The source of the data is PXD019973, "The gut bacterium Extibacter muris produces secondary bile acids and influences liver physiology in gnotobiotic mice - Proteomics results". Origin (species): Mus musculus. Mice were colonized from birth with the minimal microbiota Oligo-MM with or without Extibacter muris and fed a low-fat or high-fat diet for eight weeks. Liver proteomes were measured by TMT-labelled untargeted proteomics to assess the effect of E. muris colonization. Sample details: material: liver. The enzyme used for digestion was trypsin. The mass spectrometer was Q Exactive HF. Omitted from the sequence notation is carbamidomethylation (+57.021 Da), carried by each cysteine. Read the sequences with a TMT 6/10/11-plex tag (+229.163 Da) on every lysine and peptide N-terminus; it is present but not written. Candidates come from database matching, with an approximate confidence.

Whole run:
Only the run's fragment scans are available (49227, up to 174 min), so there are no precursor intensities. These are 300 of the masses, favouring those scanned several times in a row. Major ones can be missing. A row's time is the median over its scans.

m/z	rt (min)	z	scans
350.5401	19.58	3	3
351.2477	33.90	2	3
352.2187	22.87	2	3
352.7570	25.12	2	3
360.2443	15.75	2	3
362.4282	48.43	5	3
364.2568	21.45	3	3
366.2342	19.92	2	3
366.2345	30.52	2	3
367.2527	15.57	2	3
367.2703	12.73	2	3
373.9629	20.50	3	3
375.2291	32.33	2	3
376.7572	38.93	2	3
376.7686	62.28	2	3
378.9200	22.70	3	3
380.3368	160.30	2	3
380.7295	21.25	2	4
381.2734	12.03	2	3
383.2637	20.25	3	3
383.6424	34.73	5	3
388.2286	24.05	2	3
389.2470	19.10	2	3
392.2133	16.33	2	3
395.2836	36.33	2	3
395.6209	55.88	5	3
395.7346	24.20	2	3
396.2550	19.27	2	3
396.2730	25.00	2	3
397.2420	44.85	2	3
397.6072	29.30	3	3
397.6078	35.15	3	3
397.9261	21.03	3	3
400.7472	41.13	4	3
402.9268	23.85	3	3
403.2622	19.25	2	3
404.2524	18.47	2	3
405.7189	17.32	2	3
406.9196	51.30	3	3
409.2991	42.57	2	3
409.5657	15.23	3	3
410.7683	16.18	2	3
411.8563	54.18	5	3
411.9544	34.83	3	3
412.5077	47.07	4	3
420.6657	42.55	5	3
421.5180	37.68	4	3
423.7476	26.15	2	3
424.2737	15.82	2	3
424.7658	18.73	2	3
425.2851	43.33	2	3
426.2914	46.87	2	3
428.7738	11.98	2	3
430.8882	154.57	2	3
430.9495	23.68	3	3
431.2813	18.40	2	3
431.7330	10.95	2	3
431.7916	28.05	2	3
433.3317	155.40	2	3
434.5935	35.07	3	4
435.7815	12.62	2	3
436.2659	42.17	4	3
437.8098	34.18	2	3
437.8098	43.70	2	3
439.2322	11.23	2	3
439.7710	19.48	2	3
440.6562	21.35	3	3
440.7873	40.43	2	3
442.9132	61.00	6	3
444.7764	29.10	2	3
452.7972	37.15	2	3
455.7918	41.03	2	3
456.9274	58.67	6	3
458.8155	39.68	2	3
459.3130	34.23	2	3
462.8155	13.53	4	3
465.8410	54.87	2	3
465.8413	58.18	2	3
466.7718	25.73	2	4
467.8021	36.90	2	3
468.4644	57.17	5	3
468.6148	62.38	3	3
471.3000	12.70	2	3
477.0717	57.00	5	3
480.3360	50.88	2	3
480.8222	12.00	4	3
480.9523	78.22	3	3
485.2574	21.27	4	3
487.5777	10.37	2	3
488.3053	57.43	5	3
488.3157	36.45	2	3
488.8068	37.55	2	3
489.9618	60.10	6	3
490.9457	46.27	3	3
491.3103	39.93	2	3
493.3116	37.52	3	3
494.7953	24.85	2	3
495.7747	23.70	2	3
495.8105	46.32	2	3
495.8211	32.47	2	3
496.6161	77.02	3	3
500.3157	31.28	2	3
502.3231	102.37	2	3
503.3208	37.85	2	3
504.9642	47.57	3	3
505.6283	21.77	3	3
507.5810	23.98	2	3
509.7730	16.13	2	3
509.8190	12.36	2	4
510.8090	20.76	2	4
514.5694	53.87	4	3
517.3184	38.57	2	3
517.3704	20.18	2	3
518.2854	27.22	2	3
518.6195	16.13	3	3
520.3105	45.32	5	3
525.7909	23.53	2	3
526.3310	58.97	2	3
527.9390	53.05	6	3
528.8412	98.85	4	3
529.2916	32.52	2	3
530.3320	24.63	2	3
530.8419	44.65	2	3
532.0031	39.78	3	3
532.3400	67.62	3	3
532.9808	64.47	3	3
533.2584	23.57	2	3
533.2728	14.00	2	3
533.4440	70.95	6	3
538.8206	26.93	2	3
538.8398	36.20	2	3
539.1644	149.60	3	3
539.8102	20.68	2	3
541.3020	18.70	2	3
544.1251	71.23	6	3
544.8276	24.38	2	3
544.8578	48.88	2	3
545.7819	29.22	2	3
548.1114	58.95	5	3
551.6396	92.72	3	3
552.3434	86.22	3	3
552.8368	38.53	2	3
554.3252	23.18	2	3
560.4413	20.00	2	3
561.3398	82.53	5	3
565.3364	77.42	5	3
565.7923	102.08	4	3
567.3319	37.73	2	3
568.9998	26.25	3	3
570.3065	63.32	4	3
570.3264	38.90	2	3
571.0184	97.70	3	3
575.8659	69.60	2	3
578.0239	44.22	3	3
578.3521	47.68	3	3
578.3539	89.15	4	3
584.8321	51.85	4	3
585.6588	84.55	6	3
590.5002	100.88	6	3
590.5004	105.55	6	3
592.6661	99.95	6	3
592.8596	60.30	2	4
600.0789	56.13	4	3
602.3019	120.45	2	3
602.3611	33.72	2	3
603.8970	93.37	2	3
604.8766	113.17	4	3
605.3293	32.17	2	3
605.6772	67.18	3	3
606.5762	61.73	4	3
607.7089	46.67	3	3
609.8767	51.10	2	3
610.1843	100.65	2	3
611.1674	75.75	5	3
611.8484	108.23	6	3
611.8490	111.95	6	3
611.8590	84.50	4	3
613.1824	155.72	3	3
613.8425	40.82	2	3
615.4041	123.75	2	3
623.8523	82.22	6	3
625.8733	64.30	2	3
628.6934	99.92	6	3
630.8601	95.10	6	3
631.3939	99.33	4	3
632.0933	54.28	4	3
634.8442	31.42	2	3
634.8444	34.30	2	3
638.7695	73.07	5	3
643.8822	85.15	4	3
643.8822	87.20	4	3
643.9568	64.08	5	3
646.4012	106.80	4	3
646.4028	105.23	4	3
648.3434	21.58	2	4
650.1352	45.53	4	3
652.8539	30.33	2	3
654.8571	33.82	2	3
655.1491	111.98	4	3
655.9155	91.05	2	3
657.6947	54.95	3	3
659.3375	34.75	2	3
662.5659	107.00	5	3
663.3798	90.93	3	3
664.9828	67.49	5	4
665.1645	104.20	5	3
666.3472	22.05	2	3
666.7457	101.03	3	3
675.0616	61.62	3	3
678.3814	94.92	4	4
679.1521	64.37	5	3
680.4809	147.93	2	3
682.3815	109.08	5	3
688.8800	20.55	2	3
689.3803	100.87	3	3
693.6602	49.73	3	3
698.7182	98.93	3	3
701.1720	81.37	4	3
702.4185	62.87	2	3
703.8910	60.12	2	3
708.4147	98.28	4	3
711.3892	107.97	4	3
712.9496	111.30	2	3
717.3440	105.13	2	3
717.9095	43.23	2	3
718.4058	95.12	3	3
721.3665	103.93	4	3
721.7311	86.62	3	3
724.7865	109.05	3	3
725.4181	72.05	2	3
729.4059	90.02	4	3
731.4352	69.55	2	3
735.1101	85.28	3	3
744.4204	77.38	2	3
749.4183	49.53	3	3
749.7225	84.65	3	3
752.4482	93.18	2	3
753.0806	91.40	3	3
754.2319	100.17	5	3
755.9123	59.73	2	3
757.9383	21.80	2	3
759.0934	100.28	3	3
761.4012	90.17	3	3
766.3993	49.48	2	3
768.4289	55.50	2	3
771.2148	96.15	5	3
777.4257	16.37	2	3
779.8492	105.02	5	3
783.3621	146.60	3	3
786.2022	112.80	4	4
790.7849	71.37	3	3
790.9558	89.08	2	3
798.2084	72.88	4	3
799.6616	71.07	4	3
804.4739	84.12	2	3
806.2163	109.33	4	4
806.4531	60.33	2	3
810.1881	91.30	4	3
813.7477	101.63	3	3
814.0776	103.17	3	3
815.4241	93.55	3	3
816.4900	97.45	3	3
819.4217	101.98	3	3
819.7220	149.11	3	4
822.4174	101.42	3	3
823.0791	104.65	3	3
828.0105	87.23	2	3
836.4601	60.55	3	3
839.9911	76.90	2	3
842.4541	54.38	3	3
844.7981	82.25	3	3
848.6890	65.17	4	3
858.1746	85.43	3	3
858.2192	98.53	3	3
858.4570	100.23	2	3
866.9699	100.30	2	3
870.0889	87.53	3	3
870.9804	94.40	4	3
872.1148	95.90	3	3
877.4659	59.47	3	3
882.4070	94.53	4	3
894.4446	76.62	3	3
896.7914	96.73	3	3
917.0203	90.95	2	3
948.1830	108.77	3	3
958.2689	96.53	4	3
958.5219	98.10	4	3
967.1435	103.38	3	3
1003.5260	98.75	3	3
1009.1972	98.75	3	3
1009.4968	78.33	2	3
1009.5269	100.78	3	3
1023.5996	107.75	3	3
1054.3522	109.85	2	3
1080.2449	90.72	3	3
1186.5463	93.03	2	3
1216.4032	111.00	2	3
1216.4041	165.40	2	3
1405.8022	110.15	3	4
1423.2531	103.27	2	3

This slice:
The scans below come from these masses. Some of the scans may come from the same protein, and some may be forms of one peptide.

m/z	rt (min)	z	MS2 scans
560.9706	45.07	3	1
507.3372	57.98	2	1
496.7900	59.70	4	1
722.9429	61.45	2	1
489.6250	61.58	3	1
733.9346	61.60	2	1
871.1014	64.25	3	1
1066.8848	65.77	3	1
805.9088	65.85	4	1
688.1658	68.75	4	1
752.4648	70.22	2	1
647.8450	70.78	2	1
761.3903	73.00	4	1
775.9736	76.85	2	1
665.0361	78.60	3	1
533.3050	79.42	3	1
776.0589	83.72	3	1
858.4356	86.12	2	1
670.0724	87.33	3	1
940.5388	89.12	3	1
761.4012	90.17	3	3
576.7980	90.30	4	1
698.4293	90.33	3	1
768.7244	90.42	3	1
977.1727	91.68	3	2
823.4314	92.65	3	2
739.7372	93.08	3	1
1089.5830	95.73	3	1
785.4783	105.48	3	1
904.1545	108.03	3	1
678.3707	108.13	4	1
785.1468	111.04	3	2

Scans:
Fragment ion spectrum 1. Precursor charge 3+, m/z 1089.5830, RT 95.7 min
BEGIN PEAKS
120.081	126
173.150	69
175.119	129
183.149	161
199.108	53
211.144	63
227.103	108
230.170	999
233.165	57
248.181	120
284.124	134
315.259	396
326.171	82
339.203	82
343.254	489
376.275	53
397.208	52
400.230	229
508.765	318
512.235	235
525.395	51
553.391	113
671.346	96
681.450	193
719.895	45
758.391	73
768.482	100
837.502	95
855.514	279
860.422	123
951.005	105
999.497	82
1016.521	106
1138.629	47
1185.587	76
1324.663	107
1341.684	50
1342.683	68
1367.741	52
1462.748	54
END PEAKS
What each peak is: 175.119 = y1 +R; 400.230 = y4 +PGA; 1016.521 = y10; 508.765 = y10^2; 1341.684 = y13 +PLD; 671.346 = y13^2; 343.254 = b1 +L; 553.391 = b3 +PL; 681.450 = b4 +Q; 768.482 = b5 +S; 855.514 = b6 +S; 1138.629 = b9 +PEG; 999.497 = y10-17; 1324.663 = y13-17; 837.502 = b6-18; 315.259 = a1; 525.395 = a3; 183.149 = PL-28 internal; 199.108 = PE-28 internal; 211.144 = PL internal; 227.103 = PE internal; 284.124 = PEG internal; 326.171 = PLD internal; 339.203 = PLQ internal; 397.208 = PEGL internal; 512.235 = PEGLD internal; 120.081 = F immonium; 230.170 = intact tag; 1342.683 = y13+i
Interpretation: LPLQSSPEGLDAAFIGVPLDTGTSNRPGAR isolated at M+1
Estimated confidence: 65%
Runners-up: none

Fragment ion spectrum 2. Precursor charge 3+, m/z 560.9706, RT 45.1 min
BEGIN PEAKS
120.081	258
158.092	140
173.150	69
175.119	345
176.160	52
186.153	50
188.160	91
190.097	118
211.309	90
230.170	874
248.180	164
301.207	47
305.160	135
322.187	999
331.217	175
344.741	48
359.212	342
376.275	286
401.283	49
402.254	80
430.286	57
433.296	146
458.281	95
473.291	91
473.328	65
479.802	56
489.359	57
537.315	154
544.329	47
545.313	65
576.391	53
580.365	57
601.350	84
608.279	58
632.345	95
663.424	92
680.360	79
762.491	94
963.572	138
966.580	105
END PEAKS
What each peak is: 175.119 = y1 +R; 322.187 = y2 +F; 608.279 = y5 +NGN(deam); 359.212 = b1 +E; 479.802 = b4^2 +KIE; 537.315 = b5^2 +D; 680.360 = b8^2 +NGN(deam); 158.092 = y1-17; 305.160 = y2-17; 331.217 = a1; 120.081 = F immonium; 230.170 = intact tag
Interpretation: EKIEDNGN(deam)FR
Estimated confidence: 95%
Runners-up: none

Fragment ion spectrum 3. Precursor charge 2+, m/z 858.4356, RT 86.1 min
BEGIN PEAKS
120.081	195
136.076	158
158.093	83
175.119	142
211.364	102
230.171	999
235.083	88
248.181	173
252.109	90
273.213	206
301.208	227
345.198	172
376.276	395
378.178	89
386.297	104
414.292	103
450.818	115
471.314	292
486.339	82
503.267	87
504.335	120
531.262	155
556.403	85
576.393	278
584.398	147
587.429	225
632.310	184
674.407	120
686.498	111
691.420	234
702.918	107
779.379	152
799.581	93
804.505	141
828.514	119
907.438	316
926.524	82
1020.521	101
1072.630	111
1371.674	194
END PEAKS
What each peak is: 175.119 = y1 +R; 1371.674 = y12; 345.198 = b1 +D; 531.262 = b3 +GE; 632.310 = b4 +T; 779.379 = b5 +F; 907.438 = b6 +Q; 1020.521 = b7 +L; 158.093 = y1-17; 378.178 = y3-17; 503.267 = a3; 120.081 = F immonium; 136.076 = Y immonium; 230.171 = intact tag
Interpretation: DGETFQLMGLYGR
Estimated confidence: 99%
Runners-up: none
Likely co-fragmented peptide: KVITAFNDGLNHLDSLK (3+), giving 376.276 = y1; 576.393 = y3; 686.498 = b2; 691.420 = y4; 799.581 = b3; 804.505 = y5

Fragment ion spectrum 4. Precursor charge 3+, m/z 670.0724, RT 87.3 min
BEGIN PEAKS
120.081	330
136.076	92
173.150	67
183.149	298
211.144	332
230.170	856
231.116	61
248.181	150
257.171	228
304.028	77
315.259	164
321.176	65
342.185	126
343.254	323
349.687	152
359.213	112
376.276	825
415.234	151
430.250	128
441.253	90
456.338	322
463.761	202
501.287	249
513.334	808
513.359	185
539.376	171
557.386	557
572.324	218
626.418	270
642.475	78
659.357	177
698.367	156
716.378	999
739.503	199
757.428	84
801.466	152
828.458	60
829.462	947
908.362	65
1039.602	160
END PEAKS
What each peak is: 376.276 = y1 +K; 513.334 = y2 +H; 257.171 = y2^2; 626.418 = y3 +I; 739.503 = y4 +I; 359.213 = b1 +E; 430.250 = b2 +A; 501.287 = b3 +A; 572.324 = b4 +A; 659.357 = b5 +S; 716.378 = b6 +G; 829.462 = b7 +L; 1039.602 = b9 +PL; 698.367 = b6-18; 801.466 = a7; 183.149 = LP-28 internal; 211.144 = LP internal; 231.116 = MV internal; 342.185 = PLM internal; 441.253 = PLMV internal; 230.170 = intact tag
Interpretation: EAAASGLPLMVIIHK
Estimated confidence: 99%
Runners-up: none

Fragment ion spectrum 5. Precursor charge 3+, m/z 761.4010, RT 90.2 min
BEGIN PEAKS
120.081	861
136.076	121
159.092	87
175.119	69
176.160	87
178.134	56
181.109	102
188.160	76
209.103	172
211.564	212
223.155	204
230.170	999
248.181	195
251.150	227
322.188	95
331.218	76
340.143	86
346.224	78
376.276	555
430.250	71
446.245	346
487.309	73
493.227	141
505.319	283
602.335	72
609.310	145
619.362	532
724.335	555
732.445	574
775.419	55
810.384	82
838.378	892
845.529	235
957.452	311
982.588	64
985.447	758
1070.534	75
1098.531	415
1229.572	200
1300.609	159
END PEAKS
What each peak is: 376.276 = y1 +K; 505.319 = y2 +E; 619.362 = y3 +N; 732.445 = y4 +I; 845.529 = y5 +L; 982.588 = y6 +H; 331.218 = b1 +T; 446.245 = b2 +D; 609.310 = b3 +Y; 724.335 = b4 +D; 838.378 = b5 +N; 985.447 = b6 +F; 1098.531 = b7 +L; 1229.572 = b8 +M; 1300.609 = b9 +A; 487.309 = y2-18; 602.335 = y3-17; 810.384 = a5; 957.452 = a6; 1070.534 = a7; 181.109 = AH-28 internal; 209.103 = AH internal; 223.155 = HL-28 internal; 251.150 = HL internal; 322.188 = AHL internal; 340.143 = MAH internal; 120.081 = F immonium; 136.076 = Y immonium; 230.170 = intact tag
Interpretation: TDYDNFLMAHLINEK
Estimated confidence: 99%
Runners-up: none

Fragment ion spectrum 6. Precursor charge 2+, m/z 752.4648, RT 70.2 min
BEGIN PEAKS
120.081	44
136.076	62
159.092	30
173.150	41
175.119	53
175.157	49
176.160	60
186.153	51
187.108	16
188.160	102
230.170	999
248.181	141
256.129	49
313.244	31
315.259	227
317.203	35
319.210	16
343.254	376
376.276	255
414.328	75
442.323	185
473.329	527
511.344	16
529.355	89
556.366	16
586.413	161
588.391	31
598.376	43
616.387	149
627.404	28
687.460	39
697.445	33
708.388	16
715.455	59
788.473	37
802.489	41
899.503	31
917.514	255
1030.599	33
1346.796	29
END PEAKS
What each peak is: nothing assigned
Interpretation: unidentified

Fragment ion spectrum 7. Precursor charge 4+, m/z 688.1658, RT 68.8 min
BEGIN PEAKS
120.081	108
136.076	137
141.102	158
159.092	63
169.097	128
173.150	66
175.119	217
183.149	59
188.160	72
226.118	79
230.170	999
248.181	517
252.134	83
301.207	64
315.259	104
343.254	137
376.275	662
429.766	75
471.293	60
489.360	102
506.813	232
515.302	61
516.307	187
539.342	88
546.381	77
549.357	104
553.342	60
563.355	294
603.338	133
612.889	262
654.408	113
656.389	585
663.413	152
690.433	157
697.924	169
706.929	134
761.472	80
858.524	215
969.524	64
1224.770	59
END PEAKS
What each peak is: 376.275 = y1 +K; 489.360 = y2 +I; 546.381 = y3 +G; 690.433 = y5 +GS; 761.472 = y6 +A; 858.524 = y7 +P; 429.766 = y7^2; 471.293 = b4^2; 506.813 = b5^2 +A; 563.355 = b6^2 +L; 1224.770 = b7 +V; 612.889 = b7^2; 663.413 = b8^2 +T; 706.929 = b9^2 +S; 654.408 = b8-18^2; 697.924 = b9-18^2; 226.118 = PAG internal; 230.170 = intact tag
Interpretation: EKPQALVTSPATPLPAGSGIK
Estimated confidence: 99%
Runners-up: none

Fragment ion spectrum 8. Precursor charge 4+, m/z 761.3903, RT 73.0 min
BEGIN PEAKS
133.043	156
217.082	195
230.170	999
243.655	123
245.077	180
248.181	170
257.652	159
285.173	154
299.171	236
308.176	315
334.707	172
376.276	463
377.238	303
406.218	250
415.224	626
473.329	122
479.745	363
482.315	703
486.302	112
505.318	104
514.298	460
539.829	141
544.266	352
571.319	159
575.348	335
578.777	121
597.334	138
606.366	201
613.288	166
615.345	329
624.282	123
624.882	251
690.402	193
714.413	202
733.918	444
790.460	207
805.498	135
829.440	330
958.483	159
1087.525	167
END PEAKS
What each peak is: 376.276 = y1 +K; 505.318 = y2 +E; 606.366 = y3 +T; 482.315 = y4^2 +K; 539.829 = y5^2 +D; 575.348 = y6^2 +A; 624.882 = y7^2 +V; 690.402 = y8^2 +M; 733.918 = y9^2 +S; 790.460 = y10^2 +L; 377.238 = b1 +F; 514.298 = b2 +H; 257.652 = b2^2; 615.345 = b3 +T; 308.176 = b3^2; 714.413 = b4 +V; 829.440 = b5 +D; 415.224 = b5^2; 958.483 = b6 +E; 479.745 = b6^2; 1087.525 = b7 +E; 544.266 = b7^2; 624.282 = b8^2 +C; 597.334 = b3-18; 299.171 = b3-18^2; 406.218 = b5-18^2; 486.302 = a2; 217.082 = SE internal; 245.077 = DE internal; 133.043 = C(cam) immonium; 230.170 = intact tag
Interpretation: FHTVDEECSELSMVADKTEK
Estimated confidence: 99%
Runners-up: none

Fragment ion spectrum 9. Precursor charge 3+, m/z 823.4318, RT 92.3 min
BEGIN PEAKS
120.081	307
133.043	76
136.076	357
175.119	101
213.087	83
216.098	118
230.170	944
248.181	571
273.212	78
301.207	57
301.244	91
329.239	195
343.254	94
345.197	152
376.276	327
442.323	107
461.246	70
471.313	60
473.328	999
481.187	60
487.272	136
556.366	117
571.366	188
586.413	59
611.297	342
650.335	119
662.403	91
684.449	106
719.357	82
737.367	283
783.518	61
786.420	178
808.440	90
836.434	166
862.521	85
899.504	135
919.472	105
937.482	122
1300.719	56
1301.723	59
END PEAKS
What each peak is: 376.276 = y1 +K; 473.328 = y2 +P; 586.413 = y3 +I; 301.207 = b1 +A; 487.272 = b3 +GE; 650.335 = b4 +Y; 737.367 = b5 +S; 836.434 = b6 +V; 937.482 = b7 +T; 719.357 = b5-18; 919.472 = b7-18; 273.212 = a1; 808.440 = a6; 216.098 = NT internal; 120.081 = F immonium; 136.076 = Y immonium; 230.170 = intact tag
Interpretation: AGEYSVTYDGFNTFTIPK
Estimated confidence: 99%
Runners-up: none

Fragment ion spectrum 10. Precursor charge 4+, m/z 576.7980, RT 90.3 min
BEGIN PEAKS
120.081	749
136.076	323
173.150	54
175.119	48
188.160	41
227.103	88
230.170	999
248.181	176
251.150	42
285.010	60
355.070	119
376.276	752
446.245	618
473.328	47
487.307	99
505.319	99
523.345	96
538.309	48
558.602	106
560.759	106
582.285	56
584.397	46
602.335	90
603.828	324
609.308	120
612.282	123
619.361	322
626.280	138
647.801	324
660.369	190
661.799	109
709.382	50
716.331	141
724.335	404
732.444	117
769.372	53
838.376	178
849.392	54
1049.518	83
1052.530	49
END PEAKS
What each peak is: nothing assigned
Interpretation: not identified

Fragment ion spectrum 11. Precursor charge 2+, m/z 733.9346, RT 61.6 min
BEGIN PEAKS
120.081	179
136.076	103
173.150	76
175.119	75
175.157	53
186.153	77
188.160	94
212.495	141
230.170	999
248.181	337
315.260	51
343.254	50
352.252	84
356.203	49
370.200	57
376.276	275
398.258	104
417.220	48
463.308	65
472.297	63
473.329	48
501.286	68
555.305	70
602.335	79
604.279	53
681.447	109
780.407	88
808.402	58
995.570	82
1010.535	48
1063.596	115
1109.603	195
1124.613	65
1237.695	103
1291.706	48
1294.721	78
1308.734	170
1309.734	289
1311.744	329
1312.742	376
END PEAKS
What each peak is: 376.276 = y1 +K; 995.570 = y7; 1124.613 = y8 +E; 343.254 = b1 +I; 472.297 = b2 +E; 808.402 = b5 +ANE(na); 315.260 = a1; 780.407 = a5; 230.170 = intact tag
Interpretation: IEANEALVK and a sodium ion in place of a proton (+21.982 Da), position not fixed by the fragments
Estimated confidence: 40%
Runners-up: none

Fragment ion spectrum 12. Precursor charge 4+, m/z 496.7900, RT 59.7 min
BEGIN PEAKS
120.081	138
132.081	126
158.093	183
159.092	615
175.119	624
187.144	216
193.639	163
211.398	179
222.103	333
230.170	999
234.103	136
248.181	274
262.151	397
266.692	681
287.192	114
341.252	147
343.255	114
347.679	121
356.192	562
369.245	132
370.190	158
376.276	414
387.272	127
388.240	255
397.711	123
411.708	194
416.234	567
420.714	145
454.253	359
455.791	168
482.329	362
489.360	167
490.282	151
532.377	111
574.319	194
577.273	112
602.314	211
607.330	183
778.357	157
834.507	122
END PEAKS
What each peak is: 175.119 = y1 +R; 532.377 = y2 +K; 266.692 = y2^2; 287.192 = b1 +G; 416.234 = b2 +E; 602.314 = b3 +W; 370.190 = b4^2 +H; 420.714 = b5^2 +T; 158.093 = y1-17; 411.708 = b5-18^2; 388.240 = a2; 574.319 = a3; 159.092 = W immonium; 230.170 = intact tag
Interpretation: GEWHTIILASDKR
Estimated confidence: 99%
Runners-up: none

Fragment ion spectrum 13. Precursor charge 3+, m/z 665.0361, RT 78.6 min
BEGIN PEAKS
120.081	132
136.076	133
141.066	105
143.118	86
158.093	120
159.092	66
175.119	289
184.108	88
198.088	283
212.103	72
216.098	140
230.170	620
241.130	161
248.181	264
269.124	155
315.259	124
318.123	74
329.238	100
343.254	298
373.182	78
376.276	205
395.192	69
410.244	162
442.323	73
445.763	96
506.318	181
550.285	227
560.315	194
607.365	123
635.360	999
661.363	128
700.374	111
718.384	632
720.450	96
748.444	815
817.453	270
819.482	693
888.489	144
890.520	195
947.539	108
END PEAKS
What each peak is: 175.119 = y1 +R; 560.315 = y5; 661.363 = y6 +T; 718.384 = y7 +G; 817.453 = y8 +V; 888.489 = y9 +A; 343.254 = b1 +I; 506.318 = b2 +Y; 635.360 = b3 +E; 748.444 = b4 +L; 819.482 = b5 +A; 890.520 = b6 +A; 947.539 = b7 +G; 158.093 = y1-17; 373.182 = y3-17; 700.374 = y7-18; 315.259 = a1; 607.365 = a3; 720.450 = a4; 198.088 = NT-18 internal; 216.098 = NT internal; 136.076 = Y immonium; 230.170 = intact tag
Interpretation: IYELAAGGTAVGTGLNTR
Estimated confidence: 99%
Runners-up: none

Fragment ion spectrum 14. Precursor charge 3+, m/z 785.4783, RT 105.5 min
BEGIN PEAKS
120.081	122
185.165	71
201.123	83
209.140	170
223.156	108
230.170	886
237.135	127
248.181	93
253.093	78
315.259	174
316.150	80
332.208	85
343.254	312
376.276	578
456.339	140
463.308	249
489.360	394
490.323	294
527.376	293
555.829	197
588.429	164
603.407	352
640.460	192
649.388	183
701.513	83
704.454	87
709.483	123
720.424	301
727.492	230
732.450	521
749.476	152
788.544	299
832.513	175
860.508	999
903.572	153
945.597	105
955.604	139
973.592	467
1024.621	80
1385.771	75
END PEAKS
What each peak is: 376.276 = y1 +K; 489.360 = y2 +L; 588.429 = y3 +V; 701.513 = y4 +L; 788.544 = y5 +S; 903.572 = y6 +N(deam); 343.254 = b1 +L; 490.323 = b2 +F; 603.407 = b3 +L; 732.450 = b4 +E; 860.508 = b5 +Q; 973.592 = b6 +I; 555.829 = b7^2 +H; 315.259 = a1; 704.454 = a4; 832.513 = a5; 945.597 = a6; 201.123 = SL internal; 209.140 = HV-28 internal; 237.135 = HV internal; 316.150 = N(deam)SL internal; 120.081 = F immonium; 230.170 = intact tag
Interpretation: LFLEQIHVLEN(deam)SLVLK
Estimated confidence: 95%
Runners-up: none

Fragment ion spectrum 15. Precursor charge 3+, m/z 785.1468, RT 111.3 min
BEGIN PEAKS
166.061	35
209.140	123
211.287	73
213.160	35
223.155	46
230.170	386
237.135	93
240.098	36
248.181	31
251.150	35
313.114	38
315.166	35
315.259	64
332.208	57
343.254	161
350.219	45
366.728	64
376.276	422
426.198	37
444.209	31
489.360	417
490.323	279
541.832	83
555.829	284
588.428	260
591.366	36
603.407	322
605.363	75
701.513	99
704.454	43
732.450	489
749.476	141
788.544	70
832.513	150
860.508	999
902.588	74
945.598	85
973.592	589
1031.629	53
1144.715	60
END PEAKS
Compared with scan 14, the neutral mass is about 0.99 Da lighter. Shared peaks include that scan's b5, b6, b7^2, y1, y2, y3, y4 and y5. Moved by the same mass: scan 14's y6 to 902.588.
What each peak is: 376.276 = y1 +K; 489.360 = y2 +L; 588.428 = y3 +V; 701.513 = y4 +L; 788.544 = y5 +S; 902.588 = y6 +N; 1031.629 = y7 +E; 1144.715 = y8 +L; 343.254 = b1 +L; 490.323 = b2 +F; 603.407 = b3 +L; 732.450 = b4 +E; 860.508 = b5 +Q; 973.592 = b6 +I; 555.829 = b7^2 +H; 605.363 = b8^2 +V; 315.259 = a1; 704.454 = a4; 832.513 = a5; 945.598 = a6; 209.140 = HV-28 internal; 213.160 = VL internal; 223.155 = IH-28 internal; 237.135 = HV internal; 251.150 = IH internal; 315.166 = NSL internal; 350.219 = IHV internal; 444.209 = LENS internal; 230.170 = intact tag
Interpretation: LFLEQIHVLENSLVLK
Estimated confidence: 99%
Runners-up: none

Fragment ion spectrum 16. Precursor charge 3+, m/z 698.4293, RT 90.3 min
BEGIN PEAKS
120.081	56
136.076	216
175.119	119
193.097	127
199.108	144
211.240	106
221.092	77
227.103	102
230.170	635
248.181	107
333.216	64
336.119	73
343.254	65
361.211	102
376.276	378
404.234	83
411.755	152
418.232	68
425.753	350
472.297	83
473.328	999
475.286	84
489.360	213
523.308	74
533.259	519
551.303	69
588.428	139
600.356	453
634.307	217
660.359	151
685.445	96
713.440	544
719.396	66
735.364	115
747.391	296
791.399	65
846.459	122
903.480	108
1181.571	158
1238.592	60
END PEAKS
Against scan 15, the neutral mass is about 260.15 Da lighter. The peaks in common include that scan's b1, y1, y2 and y3. Moved by the same mass, divided by the ion's charge: scan 15's b4 to 472.297 (b2 here), b5 to 600.356 (b3 here), b6 to 713.440 (b4 here), b7^2 to 425.753 (b5^2 here), b8^2 to 475.286 (b6^2 here).
What each peak is: 376.276 = y1 +K; 489.360 = y2 +L; 588.428 = y3 +V; 343.254 = b1 +L; 472.297 = b2 +E; 600.356 = b3 +Q; 713.440 = b4 +I; 425.753 = b5^2 +H; 475.286 = b6^2 +V; 685.445 = a4; 230.170 = intact tag
Interpretation: LEQIHVLENSLVLK
Estimated confidence: 99%
Runners-up: none

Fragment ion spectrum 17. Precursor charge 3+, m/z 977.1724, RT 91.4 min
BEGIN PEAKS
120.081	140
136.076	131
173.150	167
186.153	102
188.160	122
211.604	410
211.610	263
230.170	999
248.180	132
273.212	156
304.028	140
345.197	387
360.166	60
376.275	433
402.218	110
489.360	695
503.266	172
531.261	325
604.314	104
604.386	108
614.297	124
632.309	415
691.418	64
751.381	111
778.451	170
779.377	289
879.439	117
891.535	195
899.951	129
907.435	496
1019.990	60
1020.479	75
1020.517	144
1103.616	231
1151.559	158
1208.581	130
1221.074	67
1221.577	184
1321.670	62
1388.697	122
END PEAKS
Relative to scan 3, this peptide measures about 1213.64 Da heavier. Shared peaks include that scan's b1, b3, b4, b5, b6 and b7.
What each peak is: 376.275 = y1 +K; 489.360 = y2 +I; 604.386 = y3 +D; 691.418 = y4 +S; 778.451 = y5 +S; 891.535 = y6 +L; 1103.616 = y8 +PD; 345.197 = b1 +D; 402.218 = b2 +G; 531.261 = b3 +E; 632.309 = b4 +T; 779.377 = b5 +F; 907.435 = b6 +Q; 1020.517 = b7 +L; 1151.559 = b8 +M; 1208.581 = b9 +G; 1321.670 = b10 +L; 1019.990 = b16^2; 1221.074 = b20^2; 614.297 = b4-18; 503.266 = a3; 604.314 = a4; 751.381 = a5; 879.439 = a6; 120.081 = F immonium; 136.076 = Y immonium; 230.170 = intact tag; 1221.577 = b20^2+i
Interpretation: DGETFQLMGLYGREPDLSSDIK
Estimated confidence: 99%
Runners-up: none

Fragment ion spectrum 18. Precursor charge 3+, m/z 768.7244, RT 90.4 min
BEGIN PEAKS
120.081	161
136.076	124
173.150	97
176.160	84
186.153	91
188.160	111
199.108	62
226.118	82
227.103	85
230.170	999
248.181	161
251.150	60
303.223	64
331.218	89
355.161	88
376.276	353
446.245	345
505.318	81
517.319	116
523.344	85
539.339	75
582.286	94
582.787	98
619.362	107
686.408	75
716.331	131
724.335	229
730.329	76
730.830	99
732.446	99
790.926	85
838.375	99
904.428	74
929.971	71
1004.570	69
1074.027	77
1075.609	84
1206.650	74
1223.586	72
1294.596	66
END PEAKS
What each peak is: nothing assigned
Interpretation: unknown

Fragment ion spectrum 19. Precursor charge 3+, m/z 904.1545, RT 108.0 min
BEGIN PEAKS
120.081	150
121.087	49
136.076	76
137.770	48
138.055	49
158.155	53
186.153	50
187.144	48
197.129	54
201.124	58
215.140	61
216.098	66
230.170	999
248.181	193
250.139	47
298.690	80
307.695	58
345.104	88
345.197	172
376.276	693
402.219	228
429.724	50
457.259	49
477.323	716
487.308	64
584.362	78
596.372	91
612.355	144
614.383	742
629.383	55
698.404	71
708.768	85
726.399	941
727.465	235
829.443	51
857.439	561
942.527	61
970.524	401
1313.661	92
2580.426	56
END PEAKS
What each peak is: 376.276 = y1 +K; 477.323 = y2 +T; 614.383 = y3 +H; 307.695 = y3^2; 727.465 = y4 +I; 345.197 = b1 +D; 402.219 = b2 +G; 612.355 = b4 +PL; 726.399 = b5 +N; 857.439 = b6 +M; 970.524 = b7 +I; 1313.661 = b10 +LDD; 596.372 = y3-18; 298.690 = y3-18^2; 584.362 = a4; 698.404 = a5; 829.443 = a6; 942.527 = a7; 187.144 = LT-28 internal; 197.129 = LT-18 internal; 215.140 = LT internal; 216.098 = TN internal; 345.104 = DDGG internal; 230.170 = intact tag
Interpretation: DGPLNMILDDGGDLTNLIHTK
Estimated confidence: 99%
Runners-up: none

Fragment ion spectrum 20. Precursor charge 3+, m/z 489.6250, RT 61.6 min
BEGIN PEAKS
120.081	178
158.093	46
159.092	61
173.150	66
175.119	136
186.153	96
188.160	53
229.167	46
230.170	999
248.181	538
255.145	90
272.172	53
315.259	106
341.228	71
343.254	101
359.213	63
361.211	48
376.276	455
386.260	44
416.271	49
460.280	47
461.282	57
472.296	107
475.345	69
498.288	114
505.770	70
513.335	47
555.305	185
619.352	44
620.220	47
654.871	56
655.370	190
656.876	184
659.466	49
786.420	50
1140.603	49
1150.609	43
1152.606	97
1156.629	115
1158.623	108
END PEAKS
What each peak is: 376.276 = y1 +K; 475.345 = y2 +V; 659.466 = y4 +AL; 498.288 = y7^2 +ANE(na); 343.254 = b1 +I; 472.296 = b2 +E; 315.259 = a1; 230.170 = intact tag
Interpretation: IEANEALVK and a sodium ion in place of a proton (+21.982 Da), position not fixed by the fragments
Estimated confidence: 90%
Runners-up: none

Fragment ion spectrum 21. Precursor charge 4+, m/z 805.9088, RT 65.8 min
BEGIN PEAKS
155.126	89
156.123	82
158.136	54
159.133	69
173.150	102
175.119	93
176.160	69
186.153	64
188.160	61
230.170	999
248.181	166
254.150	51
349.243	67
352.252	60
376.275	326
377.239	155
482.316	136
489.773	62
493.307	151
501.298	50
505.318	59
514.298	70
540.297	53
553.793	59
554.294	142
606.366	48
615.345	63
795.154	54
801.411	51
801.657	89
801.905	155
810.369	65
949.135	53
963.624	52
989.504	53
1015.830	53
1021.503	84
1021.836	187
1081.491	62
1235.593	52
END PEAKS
What each peak is: 376.275 = y1 +K; 505.318 = y2 +E; 606.366 = y3 +T; 963.624 = y4 +K; 482.316 = y4^2; 989.504 = y13^2; 377.239 = b1 +F; 514.298 = b2 +H; 615.345 = b3 +T; 810.369 = b11^2; 349.243 = a1; 801.411 = prec-18^4; 801.657 = prec-17^4; 230.170 = intact tag; 801.905 = prec-17^4+i
Interpretation: FHTVRDEECSELSMVADKTEK + a sodium ion in place of a proton (+21.982 Da) (site open)
Estimated confidence: 40%
Runners-up: none

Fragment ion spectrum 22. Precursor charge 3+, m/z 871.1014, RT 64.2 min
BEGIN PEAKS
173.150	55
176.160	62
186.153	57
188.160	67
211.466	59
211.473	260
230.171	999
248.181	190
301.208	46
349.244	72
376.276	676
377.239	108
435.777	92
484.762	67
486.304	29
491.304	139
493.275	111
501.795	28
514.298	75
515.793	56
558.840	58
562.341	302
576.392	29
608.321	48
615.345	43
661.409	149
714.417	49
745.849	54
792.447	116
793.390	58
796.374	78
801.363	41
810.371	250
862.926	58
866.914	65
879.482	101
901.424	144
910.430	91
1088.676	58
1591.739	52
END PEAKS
What each peak is: 376.276 = y1 +K; 491.304 = y2 +D; 562.341 = y3 +A; 661.409 = y4 +V; 792.447 = y5 +M; 879.482 = y6 +S; 377.239 = b1 +F; 514.298 = b2 +H; 615.345 = b3 +T; 714.417 = b4 +V; 493.275 = b6^2 +RD; 745.849 = b10^2; 810.371 = b11^2 +E; 866.914 = b12^2 +L; 910.430 = b13^2 +S; 484.762 = b6-17^2; 801.363 = b11-18^2; 901.424 = b13-18^2; 349.244 = a1; 486.304 = a2; 230.171 = intact tag
Interpretation: FHTVRDEECSELSMVADK
Estimated confidence: 99%
Runners-up: none

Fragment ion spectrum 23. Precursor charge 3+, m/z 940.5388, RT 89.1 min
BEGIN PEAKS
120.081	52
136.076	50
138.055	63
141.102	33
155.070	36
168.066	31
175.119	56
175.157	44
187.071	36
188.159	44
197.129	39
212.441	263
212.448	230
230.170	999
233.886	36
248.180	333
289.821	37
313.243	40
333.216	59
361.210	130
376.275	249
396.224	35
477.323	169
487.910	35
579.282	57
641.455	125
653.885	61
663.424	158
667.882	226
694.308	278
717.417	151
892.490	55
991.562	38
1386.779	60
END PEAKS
What each peak is: 376.275 = y1 +K; 477.323 = y2 +T; 663.424 = y4 +SV; 892.490 = y6 +ND; 991.562 = y7 +V; 1386.779 = y11; 361.210 = b1 +M; 579.282 = b3 +MS; 694.308 = b4 +N(deam); 667.882 = b8^2; 717.417 = b9^2 +V; 333.216 = a1; 396.224 = PAIN internal; 641.455 = GILK internal; 230.170 = intact tag
Interpretation: MMSN(deam)GILKVPAINVNDSVTK
Estimated confidence: 98%
Runners-up: none

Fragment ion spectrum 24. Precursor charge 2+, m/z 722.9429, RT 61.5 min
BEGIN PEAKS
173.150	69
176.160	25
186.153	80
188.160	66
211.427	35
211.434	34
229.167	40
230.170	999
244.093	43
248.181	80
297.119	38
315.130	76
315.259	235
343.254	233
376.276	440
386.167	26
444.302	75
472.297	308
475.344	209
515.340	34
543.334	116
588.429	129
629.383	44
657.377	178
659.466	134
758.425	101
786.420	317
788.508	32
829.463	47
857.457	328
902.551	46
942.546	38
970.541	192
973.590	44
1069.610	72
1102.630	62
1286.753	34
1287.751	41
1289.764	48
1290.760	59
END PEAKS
Compared with scan 20, this peptide measures about 21.98 Da lighter. Recurring here: scan 20's b1, b2, y1, y2 and y4.
What each peak is: 376.276 = y1 +K; 475.344 = y2 +V; 588.429 = y3 +L; 659.466 = y4 +A; 788.508 = y5 +E; 902.551 = y6 +N; 973.590 = y7 +A; 1102.630 = y8 +E; 343.254 = b1 +I; 472.297 = b2 +E; 543.334 = b3 +A; 657.377 = b4 +N; 786.420 = b5 +E; 857.457 = b6 +A; 970.541 = b7 +L; 1069.610 = b8 +V; 315.259 = a1; 444.302 = a2; 515.340 = a3; 629.383 = a4; 758.425 = a5; 829.463 = a6; 942.546 = a7; 244.093 = NE internal; 297.119 = EAN-18 internal; 315.130 = EAN internal; 386.167 = ANEA internal; 230.170 = intact tag
Interpretation: IEANEALVK
Estimated confidence: 99%
Runners-up: none

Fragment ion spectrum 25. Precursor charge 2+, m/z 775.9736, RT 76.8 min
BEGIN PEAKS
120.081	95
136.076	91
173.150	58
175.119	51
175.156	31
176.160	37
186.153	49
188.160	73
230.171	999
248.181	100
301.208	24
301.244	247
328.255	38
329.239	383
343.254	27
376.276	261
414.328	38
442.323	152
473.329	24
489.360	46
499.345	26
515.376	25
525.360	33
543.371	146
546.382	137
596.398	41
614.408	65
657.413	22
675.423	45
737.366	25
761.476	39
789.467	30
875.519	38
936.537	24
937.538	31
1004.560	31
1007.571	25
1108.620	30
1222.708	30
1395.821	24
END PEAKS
What each peak is: nothing assigned
Interpretation: unknown
Some peaks fit a peptide that may have been co-isolated: VITAFNEGLK (2+), giving 376.276 = y1; 442.323 = b2; 489.360 = y2; 543.371 = b3; 546.382 = y3; 614.408 = b4; 675.423 = y4; 761.476 = b5; 789.467 = y5; 875.519 = b6; 936.537 = y6; 1004.560 = b7; 1007.571 = y7; 1108.620 = y8

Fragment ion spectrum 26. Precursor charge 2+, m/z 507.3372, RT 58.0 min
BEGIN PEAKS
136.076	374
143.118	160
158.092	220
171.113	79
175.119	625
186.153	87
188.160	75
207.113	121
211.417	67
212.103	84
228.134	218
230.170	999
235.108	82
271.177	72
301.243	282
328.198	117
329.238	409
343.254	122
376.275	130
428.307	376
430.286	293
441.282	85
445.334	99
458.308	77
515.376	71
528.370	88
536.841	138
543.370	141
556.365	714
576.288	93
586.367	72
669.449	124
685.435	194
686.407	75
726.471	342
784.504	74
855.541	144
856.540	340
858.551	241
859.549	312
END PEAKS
What each peak is: 175.119 = y1 +R; 458.308 = y4 +IGI; 586.367 = y5 +Q; 685.435 = y6 +V; 329.238 = b1 +V; 428.307 = b2 +V; 556.365 = b3 +Q; 669.449 = b4 +I; 726.471 = b5 +G; 158.092 = y1-17; 271.177 = y2-17; 328.198 = y3-17; 441.282 = y4-17; 301.243 = a1; 528.370 = a3; 143.118 = IG-28 internal; 171.113 = IG internal; 228.134 = VQ internal; 230.170 = intact tag
Interpretation: VVQIGIR
Estimated confidence: 99%
Runners-up: none

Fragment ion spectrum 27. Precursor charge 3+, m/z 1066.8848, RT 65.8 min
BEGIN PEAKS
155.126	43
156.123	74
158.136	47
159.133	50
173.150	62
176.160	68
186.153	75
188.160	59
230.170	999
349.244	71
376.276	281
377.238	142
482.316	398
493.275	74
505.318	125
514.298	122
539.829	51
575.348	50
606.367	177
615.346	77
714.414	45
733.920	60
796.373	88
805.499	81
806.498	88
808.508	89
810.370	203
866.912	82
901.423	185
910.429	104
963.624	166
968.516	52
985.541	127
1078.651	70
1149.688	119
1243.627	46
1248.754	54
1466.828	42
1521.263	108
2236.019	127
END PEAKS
Against scan 22, this peptide measures about 587.35 Da heavier. The peaks in common include that scan's b2, b3, b4, b6^2, b11^2, b12^2, b13^2 and y1. Moved by the same mass: scan 22's y2 to 1078.651 (y5 here), y3 to 1149.688 (y6 here), y4 to 1248.754 (y7 here), y6 to 1466.828 (y9 here).
What each peak is: 376.276 = y1 +K; 505.318 = y2 +E; 606.367 = y3 +T; 963.624 = y4 +K; 482.316 = y4^2; 1078.651 = y5 +D; 539.829 = y5^2; 1149.688 = y6 +A; 575.348 = y6^2; 1248.754 = y7 +V; 1466.828 = y9 +SM; 733.920 = y9^2; 377.238 = b1 +F; 514.298 = b2 +H; 615.346 = b3 +T; 714.414 = b4 +V; 985.541 = b6 +RD; 493.275 = b6^2; 1243.627 = b8 +EE; 810.370 = b11^2 +CSE; 866.912 = b12^2 +L; 910.429 = b13^2 +S; 2236.019 = b17; 968.516 = b6-17; 901.423 = b13-18^2; 349.244 = a1; 230.170 = intact tag
Interpretation: FHTVRDEECSELSMVADKTEK
Estimated confidence: 99%
Runners-up: none

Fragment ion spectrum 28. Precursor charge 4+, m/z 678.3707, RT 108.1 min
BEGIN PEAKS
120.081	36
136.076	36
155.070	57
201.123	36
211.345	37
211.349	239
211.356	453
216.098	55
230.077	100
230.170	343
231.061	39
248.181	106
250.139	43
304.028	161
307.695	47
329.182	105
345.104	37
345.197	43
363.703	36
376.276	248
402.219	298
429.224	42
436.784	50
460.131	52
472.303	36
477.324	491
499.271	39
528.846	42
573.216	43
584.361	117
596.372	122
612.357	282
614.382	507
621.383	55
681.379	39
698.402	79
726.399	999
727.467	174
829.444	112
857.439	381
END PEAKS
Same neutral mass as scan 19, at another charge and at about the same time. Shared peaks include scan 19's b4, b5, b6, y1, y2, y3, y3^2 and y4.
What each peak is: 376.276 = y1 +K; 477.324 = y2 +T; 614.382 = y3 +H; 307.695 = y3^2; 727.467 = y4 +I; 345.197 = b1 +D; 402.219 = b2 +G; 499.271 = b3 +P; 612.357 = b4 +L; 726.399 = b5 +N; 857.439 = b6 +M; 596.372 = y3-18; 584.361 = a4; 698.402 = a5; 829.444 = a6; 216.098 = TN internal; 230.077 = DGG internal; 231.061 = DD internal; 329.182 = LTN internal; 345.104 = DDGG internal; 230.170 = intact tag
Interpretation: DGPLNMILDDGGDLTNLIHTK
Estimated confidence: 99%
Runners-up: none

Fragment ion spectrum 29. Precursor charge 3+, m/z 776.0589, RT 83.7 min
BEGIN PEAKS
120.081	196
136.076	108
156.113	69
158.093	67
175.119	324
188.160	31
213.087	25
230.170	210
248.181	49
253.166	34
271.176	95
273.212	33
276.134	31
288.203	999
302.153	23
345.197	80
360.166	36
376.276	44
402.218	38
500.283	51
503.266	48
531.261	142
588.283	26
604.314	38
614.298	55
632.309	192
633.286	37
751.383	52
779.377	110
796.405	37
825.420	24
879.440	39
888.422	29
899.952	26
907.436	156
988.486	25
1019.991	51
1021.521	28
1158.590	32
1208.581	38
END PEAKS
Compared with scan 3, the neutral mass is about 610.30 Da heavier. The peaks in common include scan 3's b1, b3, b4, b5, b6 and y1.
What each peak is: 175.119 = y1 +R; 288.203 = y2 +L; 500.283 = y4 +PD; 345.197 = b1 +D; 402.218 = b2 +G; 531.261 = b3 +E; 632.309 = b4 +T; 779.377 = b5 +F; 907.436 = b6 +Q; 1208.581 = b9 +LMG; 1019.991 = b16^2; 158.093 = y1-17; 271.176 = y2-17; 825.420 = y7-17; 988.486 = y8-17; 1158.590 = y10-17; 614.298 = b4-18; 604.314 = a4; 751.383 = a5; 879.440 = a6; 213.087 = PD internal; 276.134 = FQ internal; 302.153 = LMG internal; 120.081 = F immonium; 136.076 = Y immonium; 230.170 = intact tag
Interpretation: DGETFQLMGLYGREPDLR
Estimated confidence: 99%
Runners-up: none

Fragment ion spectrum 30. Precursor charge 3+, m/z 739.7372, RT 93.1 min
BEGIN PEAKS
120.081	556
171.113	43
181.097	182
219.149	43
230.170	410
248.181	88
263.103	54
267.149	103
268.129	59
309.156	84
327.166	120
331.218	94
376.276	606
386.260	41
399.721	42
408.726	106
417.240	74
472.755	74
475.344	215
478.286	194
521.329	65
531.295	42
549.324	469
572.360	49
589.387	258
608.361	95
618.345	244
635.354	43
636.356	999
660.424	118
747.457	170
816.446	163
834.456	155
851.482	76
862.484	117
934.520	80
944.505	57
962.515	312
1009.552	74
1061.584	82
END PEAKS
What each peak is: 376.276 = y1 +K; 475.344 = y2 +V; 589.387 = y3 +N; 660.424 = y4 +A; 747.457 = y5 +S; 862.484 = y6 +D; 1009.552 = y7 +F; 331.218 = b1 +T; 478.286 = b2 +F; 549.324 = b3 +A; 636.356 = b4 +S; 834.456 = b6 +PT; 962.515 = b7 +Q; 1061.584 = b8 +V; 572.360 = y3-17; 618.345 = b4-18; 816.446 = b6-18; 944.505 = b7-18; 521.329 = a3; 608.361 = a4; 934.520 = a7; 263.103 = FD internal; 309.156 = PTQ-18 internal; 327.166 = PTQ internal; 120.081 = F immonium; 230.170 = intact tag
Interpretation: TFASPTQVFFDSANVK
Estimated confidence: 99%
Runners-up: none

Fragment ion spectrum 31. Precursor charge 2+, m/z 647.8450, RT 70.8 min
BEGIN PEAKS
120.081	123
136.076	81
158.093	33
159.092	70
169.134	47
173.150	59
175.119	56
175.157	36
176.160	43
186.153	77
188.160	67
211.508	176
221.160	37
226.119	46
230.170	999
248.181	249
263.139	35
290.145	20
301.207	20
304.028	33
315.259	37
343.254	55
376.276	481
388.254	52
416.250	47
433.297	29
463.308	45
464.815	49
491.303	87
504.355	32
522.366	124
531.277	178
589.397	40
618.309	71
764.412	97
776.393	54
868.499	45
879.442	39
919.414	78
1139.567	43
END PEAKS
What each peak is: 376.276 = y1 +K; 764.412 = y5; 879.442 = y6 +D; 416.250 = b1 +W; 531.277 = b2 +D; 919.414 = b6; 388.254 = a1; 618.309 = a3; 159.092 = W immonium; 230.170 = intact tag
Interpretation: WDDMAAK
Estimated confidence: 30%
Runners-up: none

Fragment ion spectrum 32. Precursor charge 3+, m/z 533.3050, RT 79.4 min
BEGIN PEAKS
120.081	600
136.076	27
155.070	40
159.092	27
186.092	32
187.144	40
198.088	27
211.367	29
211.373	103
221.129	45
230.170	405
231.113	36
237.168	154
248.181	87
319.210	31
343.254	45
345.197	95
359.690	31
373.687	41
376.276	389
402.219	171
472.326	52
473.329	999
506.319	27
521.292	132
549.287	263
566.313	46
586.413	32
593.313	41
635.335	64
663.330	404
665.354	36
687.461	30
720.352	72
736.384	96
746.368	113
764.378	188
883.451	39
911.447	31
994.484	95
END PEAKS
Relative to scan 9, the neutral mass is about 870.38 Da lighter. Recurring here: that scan's y1, y2 and y3.
What each peak is: 376.276 = y1 +K; 473.329 = y2 +P; 237.168 = y2^2; 586.413 = y3 +I; 687.461 = y4 +T; 345.197 = b1 +D; 402.219 = b2 +G; 549.287 = b3 +F; 663.330 = b4 +N; 764.378 = b5 +T; 911.447 = b6 +F; 746.368 = b5-18; 994.484 = b7-18; 521.292 = a3; 635.335 = a4; 736.384 = a5; 883.451 = a6; 120.081 = F immonium; 230.170 = intact tag
Interpretation: DGFNTFTIPK
Estimated confidence: 99%
Runners-up: none

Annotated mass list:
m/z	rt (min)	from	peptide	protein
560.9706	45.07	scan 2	EKIEDNGN(deam)FR	Mup11 (or a close relative)
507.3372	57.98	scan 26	VVQIGIR	Agmat
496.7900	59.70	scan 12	GEWHTIILASDKR	Mup11 (or a close relative)
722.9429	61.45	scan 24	IEANEALVK	Atp5f1d
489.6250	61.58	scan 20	IEANEALVK and a sodium ion in place of a proton (+21.982 Da), position not fixed by the fragments	Atp5f1d
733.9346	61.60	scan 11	IEANEALVK and a sodium ion in place of a proton (+21.982 Da), position not fixed by the fragments (only a guess)	Atp5f1d, if the peptide is right
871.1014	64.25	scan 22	FHTVRDEECSELSMVADK	Mup11 (or a close relative)
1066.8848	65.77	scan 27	FHTVRDEECSELSMVADKTEK	Mup11 (or a close relative)
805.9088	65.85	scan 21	FHTVRDEECSELSMVADKTEK + a sodium ion in place of a proton (+21.982 Da) (site open) (only a guess)	Mup11 (or a close relative), if the peptide is right
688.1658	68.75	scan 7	EKPQALVTSPATPLPAGSGIK	Cfdp1
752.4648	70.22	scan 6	unlabelled	-
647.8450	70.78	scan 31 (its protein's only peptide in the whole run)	WDDMAAK (only a guess)	Bptf, if the peptide is right (rests on one peptide)
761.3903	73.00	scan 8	FHTVDEECSELSMVADKTEK	a variant or close relative of Mup11
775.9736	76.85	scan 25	unlabelled	-
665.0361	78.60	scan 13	IYELAAGGTAVGTGLNTR	Fh
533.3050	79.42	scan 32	DGFNTFTIPK	Mup11 (or a close relative)
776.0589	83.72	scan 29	DGETFQLMGLYGREPDLR	a variant or close relative of Mup11
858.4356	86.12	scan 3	DGETFQLMGLYGR	Mup11 (or a close relative)
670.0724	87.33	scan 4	EAAASGLPLMVIIHK	Txndc12
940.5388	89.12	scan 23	MMSN(deam)GILKVPAINVNDSVTK	Ahcy
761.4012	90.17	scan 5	TDYDNFLMAHLINEK	Mup11 (or a close relative)
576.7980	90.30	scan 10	unlabelled	-
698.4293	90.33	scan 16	LEQIHVLENSLVLK	Mup11 (or a close relative)
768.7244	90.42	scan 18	unlabelled	-
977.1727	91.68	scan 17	DGETFQLMGLYGREPDLSSDIK	Mup11 (or a close relative)
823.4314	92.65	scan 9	AGEYSVTYDGFNTFTIPK	Mup11 (or a close relative)
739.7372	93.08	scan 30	TFASPTQVFFDSANVK	Atp5f1d
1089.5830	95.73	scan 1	LPLQSSPEGLDAAFIGVPLDTGTSNRPGAR isolated at M+1 (uncertain)	Agmat, if the peptide is right
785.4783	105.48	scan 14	LFLEQIHVLEN(deam)SLVLK	Mup11 (or a close relative)
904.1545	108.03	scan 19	DGPLNMILDDGGDLTNLIHTK	Ahcy
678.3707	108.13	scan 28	DGPLNMILDDGGDLTNLIHTK	Ahcy
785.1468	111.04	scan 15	LFLEQIHVLENSLVLK	Mup11 (or a close relative)

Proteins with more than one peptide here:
- Scans 2, 3, 5, 8, 9, 12, 14, 15, 16, 17, 22, 27, 29 and 32: 13 peptides of Major urinary protein 11 (Mup11, P04938) or of its close relatives. Scan 21 may belong here too.
- Scans 19, 23 and 28: 2 peptides of Adenosylhomocysteinase (Ahcy, P50247). These scans cover residues 122-142 and 167-186 of its 432 residues.
- Scans 20, 24 and 30: 2 peptides of ATP synthase F(1) complex subunit delta, mitochondrial (Atp5f1d, Q9D3D9). These scans cover residues 41-56 and 157-165 of its 168 residues. Scan 11 may belong here too.